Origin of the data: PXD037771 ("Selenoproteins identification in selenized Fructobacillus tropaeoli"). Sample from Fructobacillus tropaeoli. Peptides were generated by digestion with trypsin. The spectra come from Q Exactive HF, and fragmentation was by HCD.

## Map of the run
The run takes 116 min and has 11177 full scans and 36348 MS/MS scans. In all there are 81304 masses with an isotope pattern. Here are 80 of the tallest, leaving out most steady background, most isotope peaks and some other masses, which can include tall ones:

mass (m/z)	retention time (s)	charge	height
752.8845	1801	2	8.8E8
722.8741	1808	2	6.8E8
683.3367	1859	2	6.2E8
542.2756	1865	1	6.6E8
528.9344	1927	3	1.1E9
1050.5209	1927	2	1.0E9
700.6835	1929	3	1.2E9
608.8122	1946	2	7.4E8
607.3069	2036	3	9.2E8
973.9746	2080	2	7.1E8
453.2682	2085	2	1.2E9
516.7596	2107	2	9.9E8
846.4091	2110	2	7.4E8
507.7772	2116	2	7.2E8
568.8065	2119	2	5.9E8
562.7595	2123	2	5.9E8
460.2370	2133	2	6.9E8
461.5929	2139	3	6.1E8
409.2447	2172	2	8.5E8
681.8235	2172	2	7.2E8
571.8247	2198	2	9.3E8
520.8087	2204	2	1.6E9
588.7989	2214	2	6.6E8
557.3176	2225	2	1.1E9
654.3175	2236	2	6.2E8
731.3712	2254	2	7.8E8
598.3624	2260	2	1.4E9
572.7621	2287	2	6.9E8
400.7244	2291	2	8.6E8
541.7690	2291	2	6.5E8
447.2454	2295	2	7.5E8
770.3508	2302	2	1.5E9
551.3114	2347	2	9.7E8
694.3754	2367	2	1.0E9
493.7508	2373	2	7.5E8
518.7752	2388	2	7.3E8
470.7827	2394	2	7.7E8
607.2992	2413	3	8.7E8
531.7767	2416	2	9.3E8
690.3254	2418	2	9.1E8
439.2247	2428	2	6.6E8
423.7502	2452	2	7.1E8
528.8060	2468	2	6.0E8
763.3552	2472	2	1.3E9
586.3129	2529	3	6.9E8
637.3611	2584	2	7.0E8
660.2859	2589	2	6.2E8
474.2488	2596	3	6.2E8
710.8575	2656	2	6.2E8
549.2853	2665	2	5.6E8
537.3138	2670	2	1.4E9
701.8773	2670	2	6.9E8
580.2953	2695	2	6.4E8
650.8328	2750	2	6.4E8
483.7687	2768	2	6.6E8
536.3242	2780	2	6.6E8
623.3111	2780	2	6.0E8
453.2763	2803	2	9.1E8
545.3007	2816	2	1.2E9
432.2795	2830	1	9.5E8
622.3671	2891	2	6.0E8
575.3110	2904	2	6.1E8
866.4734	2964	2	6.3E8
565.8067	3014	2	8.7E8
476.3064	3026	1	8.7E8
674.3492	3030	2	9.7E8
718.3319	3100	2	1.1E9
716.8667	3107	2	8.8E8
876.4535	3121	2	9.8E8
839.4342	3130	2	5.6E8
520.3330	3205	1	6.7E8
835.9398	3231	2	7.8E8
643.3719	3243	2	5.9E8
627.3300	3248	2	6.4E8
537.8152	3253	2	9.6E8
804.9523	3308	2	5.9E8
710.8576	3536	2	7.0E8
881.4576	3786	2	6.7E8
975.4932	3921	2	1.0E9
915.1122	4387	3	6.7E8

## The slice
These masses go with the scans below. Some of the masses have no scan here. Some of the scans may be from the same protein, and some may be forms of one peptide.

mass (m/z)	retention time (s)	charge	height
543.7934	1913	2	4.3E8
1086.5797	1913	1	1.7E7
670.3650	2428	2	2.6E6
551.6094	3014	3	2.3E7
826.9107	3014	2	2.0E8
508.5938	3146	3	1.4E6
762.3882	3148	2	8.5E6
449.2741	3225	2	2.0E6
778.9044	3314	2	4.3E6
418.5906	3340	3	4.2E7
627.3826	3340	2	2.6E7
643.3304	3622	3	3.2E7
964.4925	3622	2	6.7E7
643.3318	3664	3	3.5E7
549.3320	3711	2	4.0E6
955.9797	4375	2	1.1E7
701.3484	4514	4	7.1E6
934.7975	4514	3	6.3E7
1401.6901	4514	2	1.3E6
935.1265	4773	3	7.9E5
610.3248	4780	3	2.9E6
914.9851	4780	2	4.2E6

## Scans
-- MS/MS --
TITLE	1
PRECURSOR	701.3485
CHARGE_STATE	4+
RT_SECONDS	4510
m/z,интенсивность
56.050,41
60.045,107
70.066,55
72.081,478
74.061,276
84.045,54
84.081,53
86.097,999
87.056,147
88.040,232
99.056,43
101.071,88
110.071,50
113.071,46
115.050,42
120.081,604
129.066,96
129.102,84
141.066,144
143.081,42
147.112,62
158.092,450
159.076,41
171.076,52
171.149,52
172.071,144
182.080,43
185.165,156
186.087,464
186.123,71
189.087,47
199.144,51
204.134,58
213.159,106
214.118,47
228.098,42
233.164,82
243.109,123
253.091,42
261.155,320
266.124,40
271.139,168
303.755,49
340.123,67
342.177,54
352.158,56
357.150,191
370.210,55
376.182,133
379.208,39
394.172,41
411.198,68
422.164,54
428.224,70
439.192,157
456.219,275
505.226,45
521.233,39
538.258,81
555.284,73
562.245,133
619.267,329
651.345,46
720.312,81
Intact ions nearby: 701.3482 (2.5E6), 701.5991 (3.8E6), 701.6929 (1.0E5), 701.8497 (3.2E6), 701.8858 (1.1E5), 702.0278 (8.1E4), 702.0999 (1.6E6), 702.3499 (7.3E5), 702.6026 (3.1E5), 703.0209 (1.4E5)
Candidate sequences:
- NAGNVVLFFDEIHQILGAGSTGGEDGGK - 0.90
Source protein: ATP-binding subunit ClpA (ClpA) (FTRO_0080070, A0A3F3H4L1)
Peak identities: 147.112: y1 | 74.061: y1++ | 204.134: y2 | 261.155: y3 | 376.182: y4 | 505.226: y5 | 562.245: y6 | 619.267: y7 | 720.312: y8 | 186.087: b2 | 243.109: b3 | 357.150: b4 | 456.219: b5 | 555.284: b6 | 129.102: y1-H2O | 186.123: y2-H2O | 340.123: b4-NH3 | 439.192: b5-NH3 | 538.258: b6-NH3 | 651.345: b7-NH3 | 87.056: a1 | 158.092: a2 | 428.224: a5 | 115.050: internal GG | 129.066: internal AG | 141.066: internal TG-H2O | 159.076: internal TG | 171.076: internal ST-H2O | 171.149: internal VV-CO | 172.071: internal GN | 185.165: internal VL-CO | 189.087: internal ST | 199.144: internal VV | 213.159: internal VL | 214.118: internal NV | 266.124: internal HQ | 271.139: internal GNV | 342.177: internal AGNV | 370.210: internal GNVV | 379.208: internal IHQ | 60.045: imm. S | 72.081: imm. V | 84.045: imm. E-H2O | 84.081: imm. K-NH3 | 86.097: imm. L/I | 88.040: imm. D | 101.071: imm. Q | 110.071: imm. H | 120.081: imm. F

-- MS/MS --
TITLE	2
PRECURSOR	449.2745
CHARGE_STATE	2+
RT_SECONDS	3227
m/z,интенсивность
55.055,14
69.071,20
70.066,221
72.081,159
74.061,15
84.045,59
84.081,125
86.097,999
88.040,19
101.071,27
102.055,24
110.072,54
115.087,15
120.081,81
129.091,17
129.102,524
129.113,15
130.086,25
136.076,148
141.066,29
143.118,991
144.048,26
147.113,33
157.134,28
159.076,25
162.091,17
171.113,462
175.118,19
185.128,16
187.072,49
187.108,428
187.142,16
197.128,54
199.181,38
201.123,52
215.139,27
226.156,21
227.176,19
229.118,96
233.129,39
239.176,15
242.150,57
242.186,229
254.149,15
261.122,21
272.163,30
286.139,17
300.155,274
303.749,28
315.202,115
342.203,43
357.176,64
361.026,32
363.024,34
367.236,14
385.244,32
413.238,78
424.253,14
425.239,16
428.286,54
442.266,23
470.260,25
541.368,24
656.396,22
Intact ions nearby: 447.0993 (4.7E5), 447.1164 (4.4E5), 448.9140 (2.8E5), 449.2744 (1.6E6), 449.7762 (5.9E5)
Candidate sequences:
- GLADILKPA - 0.99
Source protein: ATP-binding subunit ClpA (ClpA) (FTRO_0080070, A0A3F3H4L1)
Peak identities: 187.108: y2 | 315.202: y3 | 428.286: y4 | 541.368: y5 | 656.396: y6 | 171.113: b2 | 242.150: b3 | 357.176: b4 | 470.260: b5 | 143.118: a2 | 442.266: a5 | 157.134: internal LA-CO | 159.076: internal AD-CO | 185.128: internal LA | 187.072: internal AD | 199.181: internal IL-CO | 201.123: internal DI-CO | 226.156: internal KP | 227.176: internal IL | 229.118: internal DI | 242.186: internal LK | 300.155: internal LAD | 342.203: internal DIL | 413.238: internal LADI | 70.066: imm. P | 84.081: imm. K-NH3 | 86.097: imm. L/I | 88.040: imm. D

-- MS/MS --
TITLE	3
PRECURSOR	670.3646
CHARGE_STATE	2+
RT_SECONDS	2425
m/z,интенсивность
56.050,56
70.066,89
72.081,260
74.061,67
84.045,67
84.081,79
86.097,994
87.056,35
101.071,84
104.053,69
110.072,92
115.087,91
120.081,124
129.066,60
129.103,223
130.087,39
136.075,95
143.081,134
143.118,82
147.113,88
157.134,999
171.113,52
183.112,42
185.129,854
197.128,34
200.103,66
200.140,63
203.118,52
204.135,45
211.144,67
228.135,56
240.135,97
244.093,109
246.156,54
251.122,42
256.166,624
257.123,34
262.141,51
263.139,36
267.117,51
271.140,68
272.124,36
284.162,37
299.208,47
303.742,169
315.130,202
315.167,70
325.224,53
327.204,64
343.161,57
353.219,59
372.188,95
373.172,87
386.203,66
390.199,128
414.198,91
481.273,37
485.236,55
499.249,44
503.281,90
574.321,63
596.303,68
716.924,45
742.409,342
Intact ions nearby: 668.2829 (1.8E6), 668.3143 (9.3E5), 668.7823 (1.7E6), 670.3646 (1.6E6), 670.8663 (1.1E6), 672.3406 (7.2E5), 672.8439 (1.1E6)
Candidate sequences:
- AIAAGDVPAAIQDK - 0.99
Source protein: ATP-binding subunit ClpA (ClpA) (FTRO_0080070, A0A3F3H4L1)
Peak identities: 147.113: y1 | 262.141: y2 | 390.199: y3 | 503.281: y4 | 574.321: y5 | 742.409: y7 | 185.129: b2 | 256.166: b3 | 327.204: b4 | 499.249: b6 | 129.103: y1-H2O | 130.087: y1-NH3 | 372.188: y3-H2O | 373.172: y3-NH3 | 157.134: a2 | 299.208: a4 | 115.087: internal AA-CO | 129.066: internal AG | 143.081: internal AA | 197.128: internal VP | 200.103: internal AAG | 240.135: internal PAA | 244.093: internal QD | 272.124: internal GDV | 315.130: internal AAGD | 343.161: internal AGDV | 353.219: internal PAAI | 481.273: internal PAAIQ | 596.303: internal PAAIQD | 70.066: imm. P | 72.081: imm. V | 84.045: imm. Q-NH3 | 84.081: imm. K-NH3 | 86.097: imm. L/I | 101.071: imm. Q

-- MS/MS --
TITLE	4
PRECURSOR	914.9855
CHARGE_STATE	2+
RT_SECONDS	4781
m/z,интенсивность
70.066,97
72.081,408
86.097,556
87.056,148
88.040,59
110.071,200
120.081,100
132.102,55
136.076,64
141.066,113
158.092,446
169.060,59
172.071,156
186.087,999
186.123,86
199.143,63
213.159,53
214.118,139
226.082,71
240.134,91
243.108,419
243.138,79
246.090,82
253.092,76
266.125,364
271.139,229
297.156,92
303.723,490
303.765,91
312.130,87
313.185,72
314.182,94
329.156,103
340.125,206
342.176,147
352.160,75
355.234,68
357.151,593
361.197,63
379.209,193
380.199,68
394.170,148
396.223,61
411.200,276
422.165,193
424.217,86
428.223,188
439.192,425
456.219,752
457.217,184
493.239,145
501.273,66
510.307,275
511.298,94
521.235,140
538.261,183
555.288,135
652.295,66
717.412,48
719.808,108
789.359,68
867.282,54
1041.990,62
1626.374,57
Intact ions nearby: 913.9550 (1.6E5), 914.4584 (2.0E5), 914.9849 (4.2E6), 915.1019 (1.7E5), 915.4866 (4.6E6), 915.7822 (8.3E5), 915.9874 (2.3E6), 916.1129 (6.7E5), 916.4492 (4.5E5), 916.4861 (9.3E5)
Against scan 1, this peptide measures about 973.41 Da lighter. The peaks in common include scan 1's b2, b3, b4, b5 and b6.
Candidate sequences:
- NAGNVVLFFDEIHQIL - 0.90
Source protein: ATP-binding subunit ClpA (ClpA) (FTRO_0080070, A0A3F3H4L1)
Peak identities: 132.102: y1 | 510.307: y4 | 186.087: b2 | 243.108: b3 | 357.151: b4 | 456.219: b5 | 555.288: b6 | 355.234: y3-H2O | 169.060: b2-NH3 | 226.082: b3-NH3 | 340.125: b4-NH3 | 439.192: b5-NH3 | 538.261: b6-NH3 | 87.056: a1 | 158.092: a2 | 329.156: a4 | 428.223: a5 | 172.071: internal GN | 186.123: internal NV-CO | 199.143: internal VV | 213.159: internal VL | 214.118: internal NV | 266.125: internal HQ | 271.139: internal GNV | 313.185: internal NVV | 342.176: internal AGNV | 379.209: internal IHQ | 72.081: imm. V | 86.097: imm. L/I | 88.040: imm. D | 110.071: imm. H | 120.081: imm. F

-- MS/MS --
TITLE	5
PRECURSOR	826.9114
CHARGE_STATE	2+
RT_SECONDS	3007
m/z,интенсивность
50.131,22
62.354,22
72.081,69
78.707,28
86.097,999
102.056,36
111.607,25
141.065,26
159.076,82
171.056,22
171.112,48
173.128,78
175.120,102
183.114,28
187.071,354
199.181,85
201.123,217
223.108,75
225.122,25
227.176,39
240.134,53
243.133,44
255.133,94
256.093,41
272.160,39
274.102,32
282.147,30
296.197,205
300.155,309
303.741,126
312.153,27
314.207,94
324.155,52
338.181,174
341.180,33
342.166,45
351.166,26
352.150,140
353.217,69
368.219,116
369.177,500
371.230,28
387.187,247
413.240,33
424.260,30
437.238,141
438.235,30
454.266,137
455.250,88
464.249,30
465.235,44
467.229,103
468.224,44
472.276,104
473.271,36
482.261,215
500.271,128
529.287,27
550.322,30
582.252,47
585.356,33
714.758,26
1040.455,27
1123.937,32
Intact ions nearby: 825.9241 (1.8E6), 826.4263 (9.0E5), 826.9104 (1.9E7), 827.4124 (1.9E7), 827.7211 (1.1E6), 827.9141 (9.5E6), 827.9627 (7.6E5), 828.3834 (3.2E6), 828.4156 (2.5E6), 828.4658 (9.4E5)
Candidate sequences:
- GELSLIGATTQDEYR - 0.99
Source protein: ATP-binding subunit ClpA (ClpA) (FTRO_0080070, A0A3F3H4L1)
Peak identities: 175.120: y1 | 338.181: y2 | 467.229: y3 | 582.252: y4 | 1040.455: y9 | 187.071: b2 | 300.155: b3 | 387.187: b4 | 500.271: b5 | 282.147: b3-H2O | 369.177: b4-H2O | 482.261: b5-H2O | 159.076: a2 | 272.160: a3 | 472.276: a5 | 171.112: internal IG | 173.128: internal LS-CO | 183.114: internal LS-H2O | 199.181: internal LI-CO | 201.123: internal LS | 225.122: internal EL-H2O | 227.176: internal LI | 243.133: internal EL | 296.197: internal LSL-H2O | 314.207: internal LSL | 371.230: internal SLIG | 86.097: imm. L/I | 102.056: imm. E

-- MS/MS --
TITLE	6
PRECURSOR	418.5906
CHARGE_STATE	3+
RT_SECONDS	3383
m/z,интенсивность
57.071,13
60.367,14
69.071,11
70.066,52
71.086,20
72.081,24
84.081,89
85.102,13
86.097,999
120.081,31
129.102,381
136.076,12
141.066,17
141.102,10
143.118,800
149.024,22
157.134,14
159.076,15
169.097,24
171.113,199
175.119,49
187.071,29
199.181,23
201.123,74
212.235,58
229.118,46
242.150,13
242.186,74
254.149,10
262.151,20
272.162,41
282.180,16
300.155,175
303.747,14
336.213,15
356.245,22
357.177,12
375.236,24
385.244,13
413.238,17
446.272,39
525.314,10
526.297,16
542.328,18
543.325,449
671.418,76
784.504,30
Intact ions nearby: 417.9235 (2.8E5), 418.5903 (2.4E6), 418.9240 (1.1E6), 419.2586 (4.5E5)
Compared with scan 2, this peptide measures about 356.22 Da heavier. The peaks in common include that scan's b2, b3 and b4. Shifted by that mass: that scan's y2 to 543.325 (y5 here), y3 to 671.418 (y6 here), y4 to 784.504 (y7 here).
Candidate sequences:
- GLADILKPALSR - 0.99
Source protein: ATP-binding subunit ClpA (ClpA) (FTRO_0080070, A0A3F3H4L1)
Peak identities: 175.119: y1 | 262.151: y2 | 375.236: y3 | 446.272: y4 | 543.325: y5 | 671.418: y6 | 336.213: y6++ | 784.504: y7 | 542.328: y10++ | 171.113: b2 | 242.150: b3 | 357.177: b4 | 525.314: y5-H2O | 526.297: y5-NH3 | 143.118: a2 | 141.102: internal PA-CO | 159.076: internal AD-CO | 169.097: internal PA | 187.071: internal AD | 201.123: internal LS | 229.118: internal DI | 242.186: internal LK | 254.149: internal ALS-H2O | 272.162: internal ALS | 282.180: internal PAL | 300.155: internal LAD | 413.238: internal LADI | 70.066: imm. P | 84.081: imm. K-NH3 | 86.097: imm. L/I

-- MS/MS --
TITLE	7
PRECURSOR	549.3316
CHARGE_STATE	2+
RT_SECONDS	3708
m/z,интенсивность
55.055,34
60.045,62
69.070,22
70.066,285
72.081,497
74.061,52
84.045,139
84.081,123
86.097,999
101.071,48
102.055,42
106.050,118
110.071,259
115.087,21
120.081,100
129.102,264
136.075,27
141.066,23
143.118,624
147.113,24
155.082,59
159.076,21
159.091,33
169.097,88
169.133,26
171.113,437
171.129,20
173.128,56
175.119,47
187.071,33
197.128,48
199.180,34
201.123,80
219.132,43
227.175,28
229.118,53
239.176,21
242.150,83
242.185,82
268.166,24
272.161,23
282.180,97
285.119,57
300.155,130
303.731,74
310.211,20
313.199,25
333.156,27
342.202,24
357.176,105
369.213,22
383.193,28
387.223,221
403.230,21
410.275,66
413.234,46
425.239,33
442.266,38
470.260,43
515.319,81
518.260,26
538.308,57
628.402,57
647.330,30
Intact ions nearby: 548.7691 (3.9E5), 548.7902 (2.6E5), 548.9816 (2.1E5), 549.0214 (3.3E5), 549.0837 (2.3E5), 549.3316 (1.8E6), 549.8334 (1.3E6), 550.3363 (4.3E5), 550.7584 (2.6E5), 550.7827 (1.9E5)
Relative to scan 6, this peptide measures about 156.10 Da lighter. Shared peaks include that scan's b2, b3 and b4. Moved by the same mass: scan 6's y2 to 106.050 (y1 here), y3 to 219.132 (y2 here), y5 to 387.223 (y4 here), y6 to 515.319 (y5 here), y7 to 628.402 (y6 here).
Candidate sequences:
- GLADILKPALS - 0.99
Source protein: ATP-binding subunit ClpA (ClpA) (FTRO_0080070, A0A3F3H4L1)
Peak identities: 106.050: y1 | 219.132: y2 | 387.223: y4 | 515.319: y5 | 628.402: y6 | 171.113: b2 | 242.150: b3 | 357.176: b4 | 470.260: b5 | 201.123: y2-H2O | 272.161: y3-H2O | 369.213: y4-H2O | 143.118: a2 | 442.266: a5 | 159.076: internal AD-CO | 169.097: internal PA | 187.071: internal AD | 199.180: internal IL-CO | 227.175: internal IL | 229.118: internal DI | 242.185: internal LK | 282.180: internal PAL | 300.155: internal LAD | 342.202: internal DIL | 410.275: internal LKPA | 60.045: imm. S | 70.066: imm. P | 84.081: imm. K-NH3 | 86.097: imm. L/I

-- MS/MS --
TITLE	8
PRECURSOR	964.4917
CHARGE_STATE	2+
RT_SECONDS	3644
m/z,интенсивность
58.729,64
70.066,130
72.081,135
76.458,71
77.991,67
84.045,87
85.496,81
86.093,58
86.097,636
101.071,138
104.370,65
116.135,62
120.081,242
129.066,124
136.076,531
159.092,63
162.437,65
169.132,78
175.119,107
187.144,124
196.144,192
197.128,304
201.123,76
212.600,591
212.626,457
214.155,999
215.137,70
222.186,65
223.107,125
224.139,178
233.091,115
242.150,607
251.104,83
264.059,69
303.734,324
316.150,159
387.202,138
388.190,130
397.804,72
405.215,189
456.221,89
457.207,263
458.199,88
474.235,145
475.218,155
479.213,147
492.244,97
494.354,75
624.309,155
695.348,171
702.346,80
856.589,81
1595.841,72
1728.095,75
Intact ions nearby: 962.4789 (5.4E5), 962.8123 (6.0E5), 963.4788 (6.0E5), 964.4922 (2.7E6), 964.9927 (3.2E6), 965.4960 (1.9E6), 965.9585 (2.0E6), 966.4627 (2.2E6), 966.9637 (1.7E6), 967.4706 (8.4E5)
Candidate sequences:
- QIYSIDISALEAGTQYR - 0.90
Source protein: ATP-binding subunit ClpA (ClpA) (FTRO_0080070, A0A3F3H4L1)
Peak identities: 175.119: y1 | 624.309: y5 | 695.348: y6 | 242.150: b2 | 405.215: b3 | 492.244: b4 | 224.139: b2-H2O | 387.202: b3-H2O | 388.190: b3-NH3 | 474.235: b4-H2O | 475.218: b4-NH3 | 702.346: b6-H2O | 101.071: a1 | 214.155: a2 | 129.066: internal AG | 201.123: internal SI | 223.107: internal YS-CO | 233.091: internal YS-H2O | 251.104: internal YS | 316.150: internal SID | 479.213: internal YSID | 84.045: imm. E-H2O | 86.097: imm. L/I | 136.076: imm. Y

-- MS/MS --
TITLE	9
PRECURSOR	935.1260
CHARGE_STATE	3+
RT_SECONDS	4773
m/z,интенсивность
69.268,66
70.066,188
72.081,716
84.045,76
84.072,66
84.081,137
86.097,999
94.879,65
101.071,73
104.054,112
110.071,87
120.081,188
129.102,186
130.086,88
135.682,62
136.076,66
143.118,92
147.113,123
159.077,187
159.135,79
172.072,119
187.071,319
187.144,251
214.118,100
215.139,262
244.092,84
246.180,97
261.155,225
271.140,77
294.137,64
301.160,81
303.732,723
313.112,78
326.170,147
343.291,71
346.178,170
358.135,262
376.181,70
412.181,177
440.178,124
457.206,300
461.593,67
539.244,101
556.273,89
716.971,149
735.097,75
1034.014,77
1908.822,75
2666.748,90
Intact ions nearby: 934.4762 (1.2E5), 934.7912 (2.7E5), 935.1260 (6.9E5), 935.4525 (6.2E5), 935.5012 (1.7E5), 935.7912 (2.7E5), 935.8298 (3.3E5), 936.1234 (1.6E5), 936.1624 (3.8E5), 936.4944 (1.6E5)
Compared with scan 1, the neutral mass is about 0.99 Da heavier. The peaks in common include scan 1's y1, y3 and y4. Shifted by that mass: scan 1's b4 to 358.135, b5 to 457.206, b6 to 556.273.
Candidate sequences:
- N(+0.98)AGNVVLFFDEIHQILGAGSTGGEDGGK - 0.85
Source protein: ATP-binding subunit ClpA (ClpA) (FTRO_0080070, A0A3F3H4L1)
Peak identities: 147.113: y1 | 261.155: y3 | 376.181: y4 | 187.071: b2 | 244.092: b3 | 358.135: b4 | 457.206: b5 | 556.273: b6 | 129.102: y1-H2O | 130.086: y1-NH3 | 440.178: b5-NH3 | 539.244: b6-NH3 | 1034.014: b20-NH3++ | 159.077: a2 | 172.072: internal GN | 214.118: internal NV | 271.140: internal GNV | 72.081: imm. V | 84.045: imm. E-H2O | 84.081: imm. K-NH3 | 86.097: imm. L/I | 101.071: imm. Q | 110.071: imm. H | 120.081: imm. F

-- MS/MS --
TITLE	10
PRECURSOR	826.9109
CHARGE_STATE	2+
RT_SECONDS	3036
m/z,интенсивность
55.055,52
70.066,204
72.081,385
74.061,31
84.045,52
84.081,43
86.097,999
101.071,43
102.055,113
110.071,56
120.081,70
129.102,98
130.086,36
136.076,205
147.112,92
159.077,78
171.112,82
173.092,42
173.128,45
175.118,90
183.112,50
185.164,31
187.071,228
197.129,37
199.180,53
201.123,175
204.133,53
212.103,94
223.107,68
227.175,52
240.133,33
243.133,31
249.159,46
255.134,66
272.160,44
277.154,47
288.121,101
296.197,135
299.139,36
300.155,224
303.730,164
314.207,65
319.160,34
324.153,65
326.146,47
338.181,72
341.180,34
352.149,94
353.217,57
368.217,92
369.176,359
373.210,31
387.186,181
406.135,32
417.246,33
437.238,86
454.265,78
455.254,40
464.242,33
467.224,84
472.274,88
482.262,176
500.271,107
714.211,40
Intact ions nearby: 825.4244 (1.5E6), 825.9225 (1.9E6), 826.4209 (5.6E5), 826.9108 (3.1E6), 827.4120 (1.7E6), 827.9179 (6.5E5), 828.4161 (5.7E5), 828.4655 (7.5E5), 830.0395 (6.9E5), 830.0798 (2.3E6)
The same precursor as scan 5 and at about the same time. Shared peaks include that scan's b2, b3, b4, b5, y1, y2 and y3.
Candidate sequences:
- GELSLIGATTQDEYR - 0.99
Source protein: ATP-binding subunit ClpA (ClpA) (FTRO_0080070, A0A3F3H4L1)
Peak identities: 175.118: y1 | 338.181: y2 | 467.224: y3 | 187.071: b2 | 300.155: b3 | 387.186: b4 | 500.271: b5 | 369.176: b4-H2O | 482.262: b5-H2O | 159.077: a2 | 272.160: a3 | 472.274: a5 | 171.112: internal IG | 173.092: internal AT | 173.128: internal LS-CO | 183.112: internal LS-H2O | 199.180: internal LI-CO | 201.123: internal LS | 227.175: internal LI | 243.133: internal EL | 296.197: internal LSL-H2O | 314.207: internal LSL | 74.061: imm. T | 84.045: imm. E-H2O | 86.097: imm. L/I | 101.071: imm. Q | 102.055: imm. E | 136.076: imm. Y

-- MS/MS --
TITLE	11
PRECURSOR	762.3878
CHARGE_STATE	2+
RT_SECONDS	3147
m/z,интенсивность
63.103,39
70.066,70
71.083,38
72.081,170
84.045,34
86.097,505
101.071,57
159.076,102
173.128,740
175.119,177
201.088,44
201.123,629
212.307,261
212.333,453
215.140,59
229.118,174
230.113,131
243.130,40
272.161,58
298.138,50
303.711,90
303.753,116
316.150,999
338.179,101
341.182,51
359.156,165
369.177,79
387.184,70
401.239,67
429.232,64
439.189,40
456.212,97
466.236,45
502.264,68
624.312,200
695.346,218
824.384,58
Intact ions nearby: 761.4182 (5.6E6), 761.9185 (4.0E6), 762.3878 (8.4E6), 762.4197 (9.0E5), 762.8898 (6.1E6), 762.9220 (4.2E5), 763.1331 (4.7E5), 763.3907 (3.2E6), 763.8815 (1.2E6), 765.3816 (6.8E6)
Compared with scan 8, this peptide measures about 404.21 Da lighter. Recurring here: that scan's y1, y5 and y6.
Candidate sequences:
- SIDISALEAGTQYR - 0.99
Source protein: ATP-binding subunit ClpA (ClpA) (FTRO_0080070, A0A3F3H4L1)
Peak identities: 175.119: y1 | 338.179: y2 | 466.236: y3 | 624.312: y5 | 695.346: y6 | 824.384: y7 | 201.123: b2 | 316.150: b3 | 429.232: b4 | 298.138: b3-H2O | 173.128: a2 | 401.239: a4 | 159.076: internal SA | 201.088: internal EA | 229.118: internal ID | 230.113: internal TQ | 272.161: internal ISA | 359.156: internal EAGT | 387.184: internal DISA | 84.045: imm. E-H2O | 86.097: imm. L/I | 101.071: imm. Q

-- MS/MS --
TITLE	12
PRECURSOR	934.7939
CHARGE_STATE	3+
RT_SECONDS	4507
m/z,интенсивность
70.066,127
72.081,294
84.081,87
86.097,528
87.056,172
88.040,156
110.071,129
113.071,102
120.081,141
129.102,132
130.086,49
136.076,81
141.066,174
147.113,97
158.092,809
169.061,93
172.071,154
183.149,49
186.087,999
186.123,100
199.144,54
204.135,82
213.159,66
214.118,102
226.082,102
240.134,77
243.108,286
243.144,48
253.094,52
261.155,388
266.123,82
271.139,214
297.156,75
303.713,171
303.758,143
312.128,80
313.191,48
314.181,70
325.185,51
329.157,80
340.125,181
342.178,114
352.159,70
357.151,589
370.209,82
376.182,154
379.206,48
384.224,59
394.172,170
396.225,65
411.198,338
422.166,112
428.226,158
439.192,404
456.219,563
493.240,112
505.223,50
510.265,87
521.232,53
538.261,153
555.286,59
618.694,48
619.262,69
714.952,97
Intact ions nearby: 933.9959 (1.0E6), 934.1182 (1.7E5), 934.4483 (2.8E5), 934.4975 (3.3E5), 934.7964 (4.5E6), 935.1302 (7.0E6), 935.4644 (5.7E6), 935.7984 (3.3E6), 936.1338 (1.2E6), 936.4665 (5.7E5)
Same neutral mass as scan 1, in a different charge state and at about the same time. Recurring here: that scan's b5, b6, y1, y2, y3, y4, y5 and y7.
Candidate sequences:
- NAGNVVLFFDEIHQILGAGSTGGEDGGK - 0.90
Source protein: ATP-binding subunit ClpA (ClpA) (FTRO_0080070, A0A3F3H4L1)
Peak identities: 147.113: y1 | 204.135: y2 | 261.155: y3 | 376.182: y4 | 505.223: y5 | 619.262: y7 | 186.087: b2 | 243.108: b3 | 357.151: b4 | 456.219: b5 | 555.286: b6 | 129.102: y1-H2O | 130.086: y1-NH3 | 186.123: y2-H2O | 243.144: y3-H2O | 169.061: b2-NH3 | 226.082: b3-NH3 | 340.125: b4-NH3 | 439.192: b5-NH3 | 538.261: b6-NH3 | 87.056: a1 | 158.092: a2 | 329.157: a4 | 428.226: a5 | 172.071: internal GN | 199.144: internal VV | 213.159: internal VL | 214.118: internal NV | 266.123: internal HQ | 271.139: internal GNV | 342.178: internal AGNV | 370.209: internal GNVV | 379.206: internal IHQ | 72.081: imm. V | 84.081: imm. K-NH3 | 86.097: imm. L/I | 88.040: imm. D | 110.071: imm. H | 120.081: imm. F

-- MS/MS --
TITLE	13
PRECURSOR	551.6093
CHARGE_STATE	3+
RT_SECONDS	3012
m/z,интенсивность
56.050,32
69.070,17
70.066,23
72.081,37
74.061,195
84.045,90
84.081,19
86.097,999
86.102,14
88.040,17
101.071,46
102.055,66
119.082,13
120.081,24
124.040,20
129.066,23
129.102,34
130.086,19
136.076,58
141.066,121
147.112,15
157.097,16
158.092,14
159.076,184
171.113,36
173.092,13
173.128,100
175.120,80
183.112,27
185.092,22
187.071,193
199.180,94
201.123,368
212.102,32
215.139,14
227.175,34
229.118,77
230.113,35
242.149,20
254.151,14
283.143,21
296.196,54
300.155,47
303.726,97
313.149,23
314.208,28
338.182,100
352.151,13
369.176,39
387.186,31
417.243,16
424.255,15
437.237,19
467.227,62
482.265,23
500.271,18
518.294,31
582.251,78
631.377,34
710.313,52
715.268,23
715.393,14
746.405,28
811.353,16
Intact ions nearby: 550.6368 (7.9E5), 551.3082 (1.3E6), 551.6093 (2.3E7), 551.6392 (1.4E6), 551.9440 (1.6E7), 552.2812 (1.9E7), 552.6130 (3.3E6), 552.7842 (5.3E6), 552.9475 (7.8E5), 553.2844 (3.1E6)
The same neutral mass as scan 10, at another charge and at about the same time. Recurring here: that scan's b2, b3, b4, b5, y1, y2 and y3.
Candidate sequences:
- GELSLIGATTQDEYR - 0.99
Source protein: ATP-binding subunit ClpA (ClpA) (FTRO_0080070, A0A3F3H4L1)
Peak identities: 175.120: y1 | 338.182: y2 | 467.227: y3 | 582.251: y4 | 710.313: y5 | 811.353: y6 | 187.071: b2 | 300.155: b3 | 387.186: b4 | 500.271: b5 | 158.092: y1-NH3 | 369.176: b4-H2O | 482.265: b5-H2O | 159.076: a2 | 129.066: internal GA | 171.113: internal IG | 173.092: internal AT | 173.128: internal LS-CO | 183.112: internal LS-H2O | 199.180: internal LI-CO | 201.123: internal LS | 212.102: internal TQ-H2O | 227.175: internal LI | 230.113: internal TQ | 242.149: internal IGA | 296.196: internal LSL-H2O | 314.208: internal LSL | 74.061: imm. T | 84.045: imm. E-H2O | 86.097: imm. L/I | 88.040: imm. D | 101.071: imm. Q | 102.055: imm. E | 136.076: imm. Y
Probably co-isolated: DLEDLTLER, 2+, precursor 552.28. Ions: 229.118: b2 | 417.243: y3 | 518.294: y4 | 631.377: y5 | 746.405: y6

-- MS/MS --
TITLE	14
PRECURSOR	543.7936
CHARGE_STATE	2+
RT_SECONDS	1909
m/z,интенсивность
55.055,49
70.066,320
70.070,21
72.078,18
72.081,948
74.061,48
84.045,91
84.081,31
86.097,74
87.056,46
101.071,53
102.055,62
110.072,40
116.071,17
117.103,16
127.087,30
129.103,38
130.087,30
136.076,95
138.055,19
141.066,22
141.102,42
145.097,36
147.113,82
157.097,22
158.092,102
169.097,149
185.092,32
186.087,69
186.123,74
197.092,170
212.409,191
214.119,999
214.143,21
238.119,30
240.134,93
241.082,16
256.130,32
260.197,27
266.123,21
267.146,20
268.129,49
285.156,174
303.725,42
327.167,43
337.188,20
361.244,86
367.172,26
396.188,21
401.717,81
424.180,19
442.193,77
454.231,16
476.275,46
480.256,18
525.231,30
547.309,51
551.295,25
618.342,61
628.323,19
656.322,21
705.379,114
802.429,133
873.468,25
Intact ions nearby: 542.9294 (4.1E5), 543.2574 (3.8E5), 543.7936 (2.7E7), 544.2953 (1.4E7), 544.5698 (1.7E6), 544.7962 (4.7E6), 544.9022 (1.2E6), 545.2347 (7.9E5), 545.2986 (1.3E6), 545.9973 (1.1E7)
Candidate sequences:
- VNAPSAADTLK - 0.99
Source protein: ATP-binding subunit ClpA (ClpA) (FTRO_0080070, A0A3F3H4L1)
Peak identities: 147.113: y1 | 260.197: y2 | 361.244: y3 | 476.275: y4 | 547.309: y5 | 618.342: y6 | 705.379: y7 | 802.429: y8 | 401.717: y8++ | 873.468: y9 | 214.119: b2 | 285.156: b3 | 129.103: y1-H2O | 130.087: y1-NH3 | 197.092: b2-NH3 | 267.146: b3-H2O | 268.129: b3-NH3 | 186.123: a2 | 141.102: internal AP-CO | 157.097: internal PS-CO | 158.092: internal NA-CO | 169.097: internal AP | 185.092: internal PS | 186.087: internal NA | 238.119: internal APS-H2O | 256.130: internal APS | 327.167: internal APSA | 442.193: internal PSAAD | 70.066: imm. P | 72.081: imm. V | 74.061: imm. T | 84.081: imm. K-NH3 | 86.097: imm. L/I | 87.056: imm. N

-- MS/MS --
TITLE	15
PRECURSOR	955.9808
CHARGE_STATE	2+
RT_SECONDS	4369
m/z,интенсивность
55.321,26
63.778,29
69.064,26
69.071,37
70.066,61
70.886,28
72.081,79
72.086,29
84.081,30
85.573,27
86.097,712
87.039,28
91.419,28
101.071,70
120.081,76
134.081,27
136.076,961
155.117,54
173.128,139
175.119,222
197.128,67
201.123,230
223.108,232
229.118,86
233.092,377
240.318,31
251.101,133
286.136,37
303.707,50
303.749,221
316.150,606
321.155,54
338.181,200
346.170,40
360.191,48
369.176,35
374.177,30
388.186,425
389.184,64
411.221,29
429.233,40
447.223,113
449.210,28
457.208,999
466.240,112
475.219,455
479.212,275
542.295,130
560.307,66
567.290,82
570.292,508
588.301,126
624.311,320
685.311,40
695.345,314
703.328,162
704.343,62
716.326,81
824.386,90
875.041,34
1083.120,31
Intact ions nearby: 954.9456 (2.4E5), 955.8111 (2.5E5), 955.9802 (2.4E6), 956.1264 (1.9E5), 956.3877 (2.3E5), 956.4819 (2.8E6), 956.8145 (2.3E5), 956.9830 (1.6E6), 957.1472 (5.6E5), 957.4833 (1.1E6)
Relative to scan 8, the neutral mass is about 17.02 Da lighter. Recurring here: scan 8's y1, y5 and y6. Shifted by that mass: that scan's b3 to 388.186, b4 to 475.219.
Candidate sequences:
- (-17.03)-QIYSIDISALEAGTQYR - 0.99
Source protein: ATP-binding subunit ClpA (ClpA) (FTRO_0080070, A0A3F3H4L1)
Peak identities: 175.119: y1 | 338.181: y2 | 466.240: y3 | 567.290: y4 | 624.311: y5 | 695.345: y6 | 824.386: y7 | 388.186: b3 | 475.219: b4 | 588.301: b5 | 703.328: b6 | 321.155: y2-NH3 | 449.210: y3-NH3 | 457.208: b4-H2O | 570.292: b5-H2O | 685.311: b6-H2O | 197.128: a2 | 360.191: a3 | 447.223: a4 | 560.307: a5 | 173.128: internal SI-CO | 201.123: internal SI | 223.108: internal YS-CO | 229.118: internal ID | 233.092: internal YS-H2O | 251.101: internal YS | 316.150: internal SID | 429.233: internal SIDI | 479.212: internal YSID | 86.097: imm. L/I | 101.071: imm. Q | 136.076: imm. Y

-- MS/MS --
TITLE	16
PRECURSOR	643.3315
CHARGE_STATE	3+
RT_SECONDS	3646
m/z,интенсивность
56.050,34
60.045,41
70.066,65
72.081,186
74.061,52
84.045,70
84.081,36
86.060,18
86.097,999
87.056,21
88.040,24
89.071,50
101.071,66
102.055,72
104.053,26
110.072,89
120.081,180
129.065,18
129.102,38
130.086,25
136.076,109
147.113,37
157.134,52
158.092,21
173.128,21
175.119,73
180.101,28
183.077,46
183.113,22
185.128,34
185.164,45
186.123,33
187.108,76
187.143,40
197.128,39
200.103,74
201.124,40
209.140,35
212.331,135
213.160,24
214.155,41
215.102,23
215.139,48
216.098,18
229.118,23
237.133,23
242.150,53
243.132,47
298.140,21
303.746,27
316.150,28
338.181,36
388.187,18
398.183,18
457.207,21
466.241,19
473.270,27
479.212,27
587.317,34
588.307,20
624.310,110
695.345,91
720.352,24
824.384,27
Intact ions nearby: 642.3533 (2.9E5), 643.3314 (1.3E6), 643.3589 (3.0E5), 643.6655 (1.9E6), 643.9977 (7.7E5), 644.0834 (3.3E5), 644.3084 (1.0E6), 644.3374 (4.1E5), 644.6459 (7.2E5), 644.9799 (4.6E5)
The same neutral mass as scan 8, at another charge and at about the same time. Recurring here: that scan's b2, y1, y5 and y6.
Candidate sequences:
- QIYSIDISALEAGTQYR - 0.99
Source protein: ATP-binding subunit ClpA (ClpA) (FTRO_0080070, A0A3F3H4L1)
Peak identities: 175.119: y1 | 338.181: y2 | 466.241: y3 | 624.310: y5 | 695.345: y6 | 824.384: y7 | 242.150: b2 | 720.352: b6 | 158.092: y1-NH3 | 388.187: b3-NH3 | 587.317: b5-H2O | 588.307: b5-NH3 | 101.071: a1 | 214.155: a2 | 129.065: internal AG | 157.134: internal AL-CO | 173.128: internal SI-CO | 183.113: internal SI-H2O | 185.128: internal AL | 201.124: internal SI | 215.139: internal LE-CO | 229.118: internal ID | 243.132: internal LE | 298.140: internal SID-H2O | 316.150: internal SID | 479.212: internal YSID | 60.045: imm. S | 74.061: imm. T | 84.045: imm. E-H2O | 86.097: imm. L/I | 88.040: imm. D | 102.055: imm. E | 136.076: imm. Y

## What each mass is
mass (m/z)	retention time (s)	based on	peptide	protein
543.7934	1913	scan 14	VNAPSAADTLK	ATP-binding subunit ClpA (ClpA) (A0A3F3H4L1)
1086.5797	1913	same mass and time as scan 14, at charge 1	VNAPSAADTLK	ATP-binding subunit ClpA (ClpA) (A0A3F3H4L1)
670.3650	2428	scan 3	AIAAGDVPAAIQDK	ATP-binding subunit ClpA (ClpA) (A0A3F3H4L1)
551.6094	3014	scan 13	GELSLIGATTQDEYR	ATP-binding subunit ClpA (ClpA) (A0A3F3H4L1)
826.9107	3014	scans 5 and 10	GELSLIGATTQDEYR	ATP-binding subunit ClpA (ClpA) (A0A3F3H4L1)
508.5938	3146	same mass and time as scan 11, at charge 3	SIDISALEAGTQYR	ATP-binding subunit ClpA (ClpA) (A0A3F3H4L1)
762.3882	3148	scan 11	SIDISALEAGTQYR	ATP-binding subunit ClpA (ClpA) (A0A3F3H4L1)
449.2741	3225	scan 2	GLADILKPA	ATP-binding subunit ClpA (ClpA) (A0A3F3H4L1)
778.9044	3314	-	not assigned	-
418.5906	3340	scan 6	GLADILKPALSR	ATP-binding subunit ClpA (ClpA) (A0A3F3H4L1)
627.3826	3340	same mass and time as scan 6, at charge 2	GLADILKPALSR	ATP-binding subunit ClpA (ClpA) (A0A3F3H4L1)
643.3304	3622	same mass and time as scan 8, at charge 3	QIYSIDISALEAGTQYR	ATP-binding subunit ClpA (ClpA) (A0A3F3H4L1)
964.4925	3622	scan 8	QIYSIDISALEAGTQYR	ATP-binding subunit ClpA (ClpA) (A0A3F3H4L1)
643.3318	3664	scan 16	QIYSIDISALEAGTQYR	ATP-binding subunit ClpA (ClpA) (A0A3F3H4L1)
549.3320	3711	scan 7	GLADILKPALS	ATP-binding subunit ClpA (ClpA) (A0A3F3H4L1)
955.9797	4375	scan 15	(-17.03)-QIYSIDISALEAGTQYR	ATP-binding subunit ClpA (ClpA) (A0A3F3H4L1)
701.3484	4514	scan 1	NAGNVVLFFDEIHQILGAGSTGGEDGGK	ATP-binding subunit ClpA (ClpA) (A0A3F3H4L1)
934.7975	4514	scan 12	NAGNVVLFFDEIHQILGAGSTGGEDGGK	ATP-binding subunit ClpA (ClpA) (A0A3F3H4L1)
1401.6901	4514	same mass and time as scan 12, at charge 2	NAGNVVLFFDEIHQILGAGSTGGEDGGK	ATP-binding subunit ClpA (ClpA) (A0A3F3H4L1)
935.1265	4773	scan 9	N(+0.98)AGNVVLFFDEIHQILGAGSTGGEDGGK	ATP-binding subunit ClpA (ClpA) (A0A3F3H4L1)
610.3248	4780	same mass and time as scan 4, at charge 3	NAGNVVLFFDEIHQIL	ATP-binding subunit ClpA (ClpA) (A0A3F3H4L1)
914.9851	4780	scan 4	NAGNVVLFFDEIHQIL	ATP-binding subunit ClpA (ClpA) (A0A3F3H4L1)

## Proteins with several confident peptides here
- Scans 1, 2, 3, 4, 5, 6, 7, 8, 9, 10, 11, 12, 13, 14, 15 and 16: 10 peptides of ATP-binding subunit ClpA (ClpA) (FTRO_0080070, A0A3F3H4L1). These scans cover residues 148-178, 194-248 and 266-276 of its 720 residues.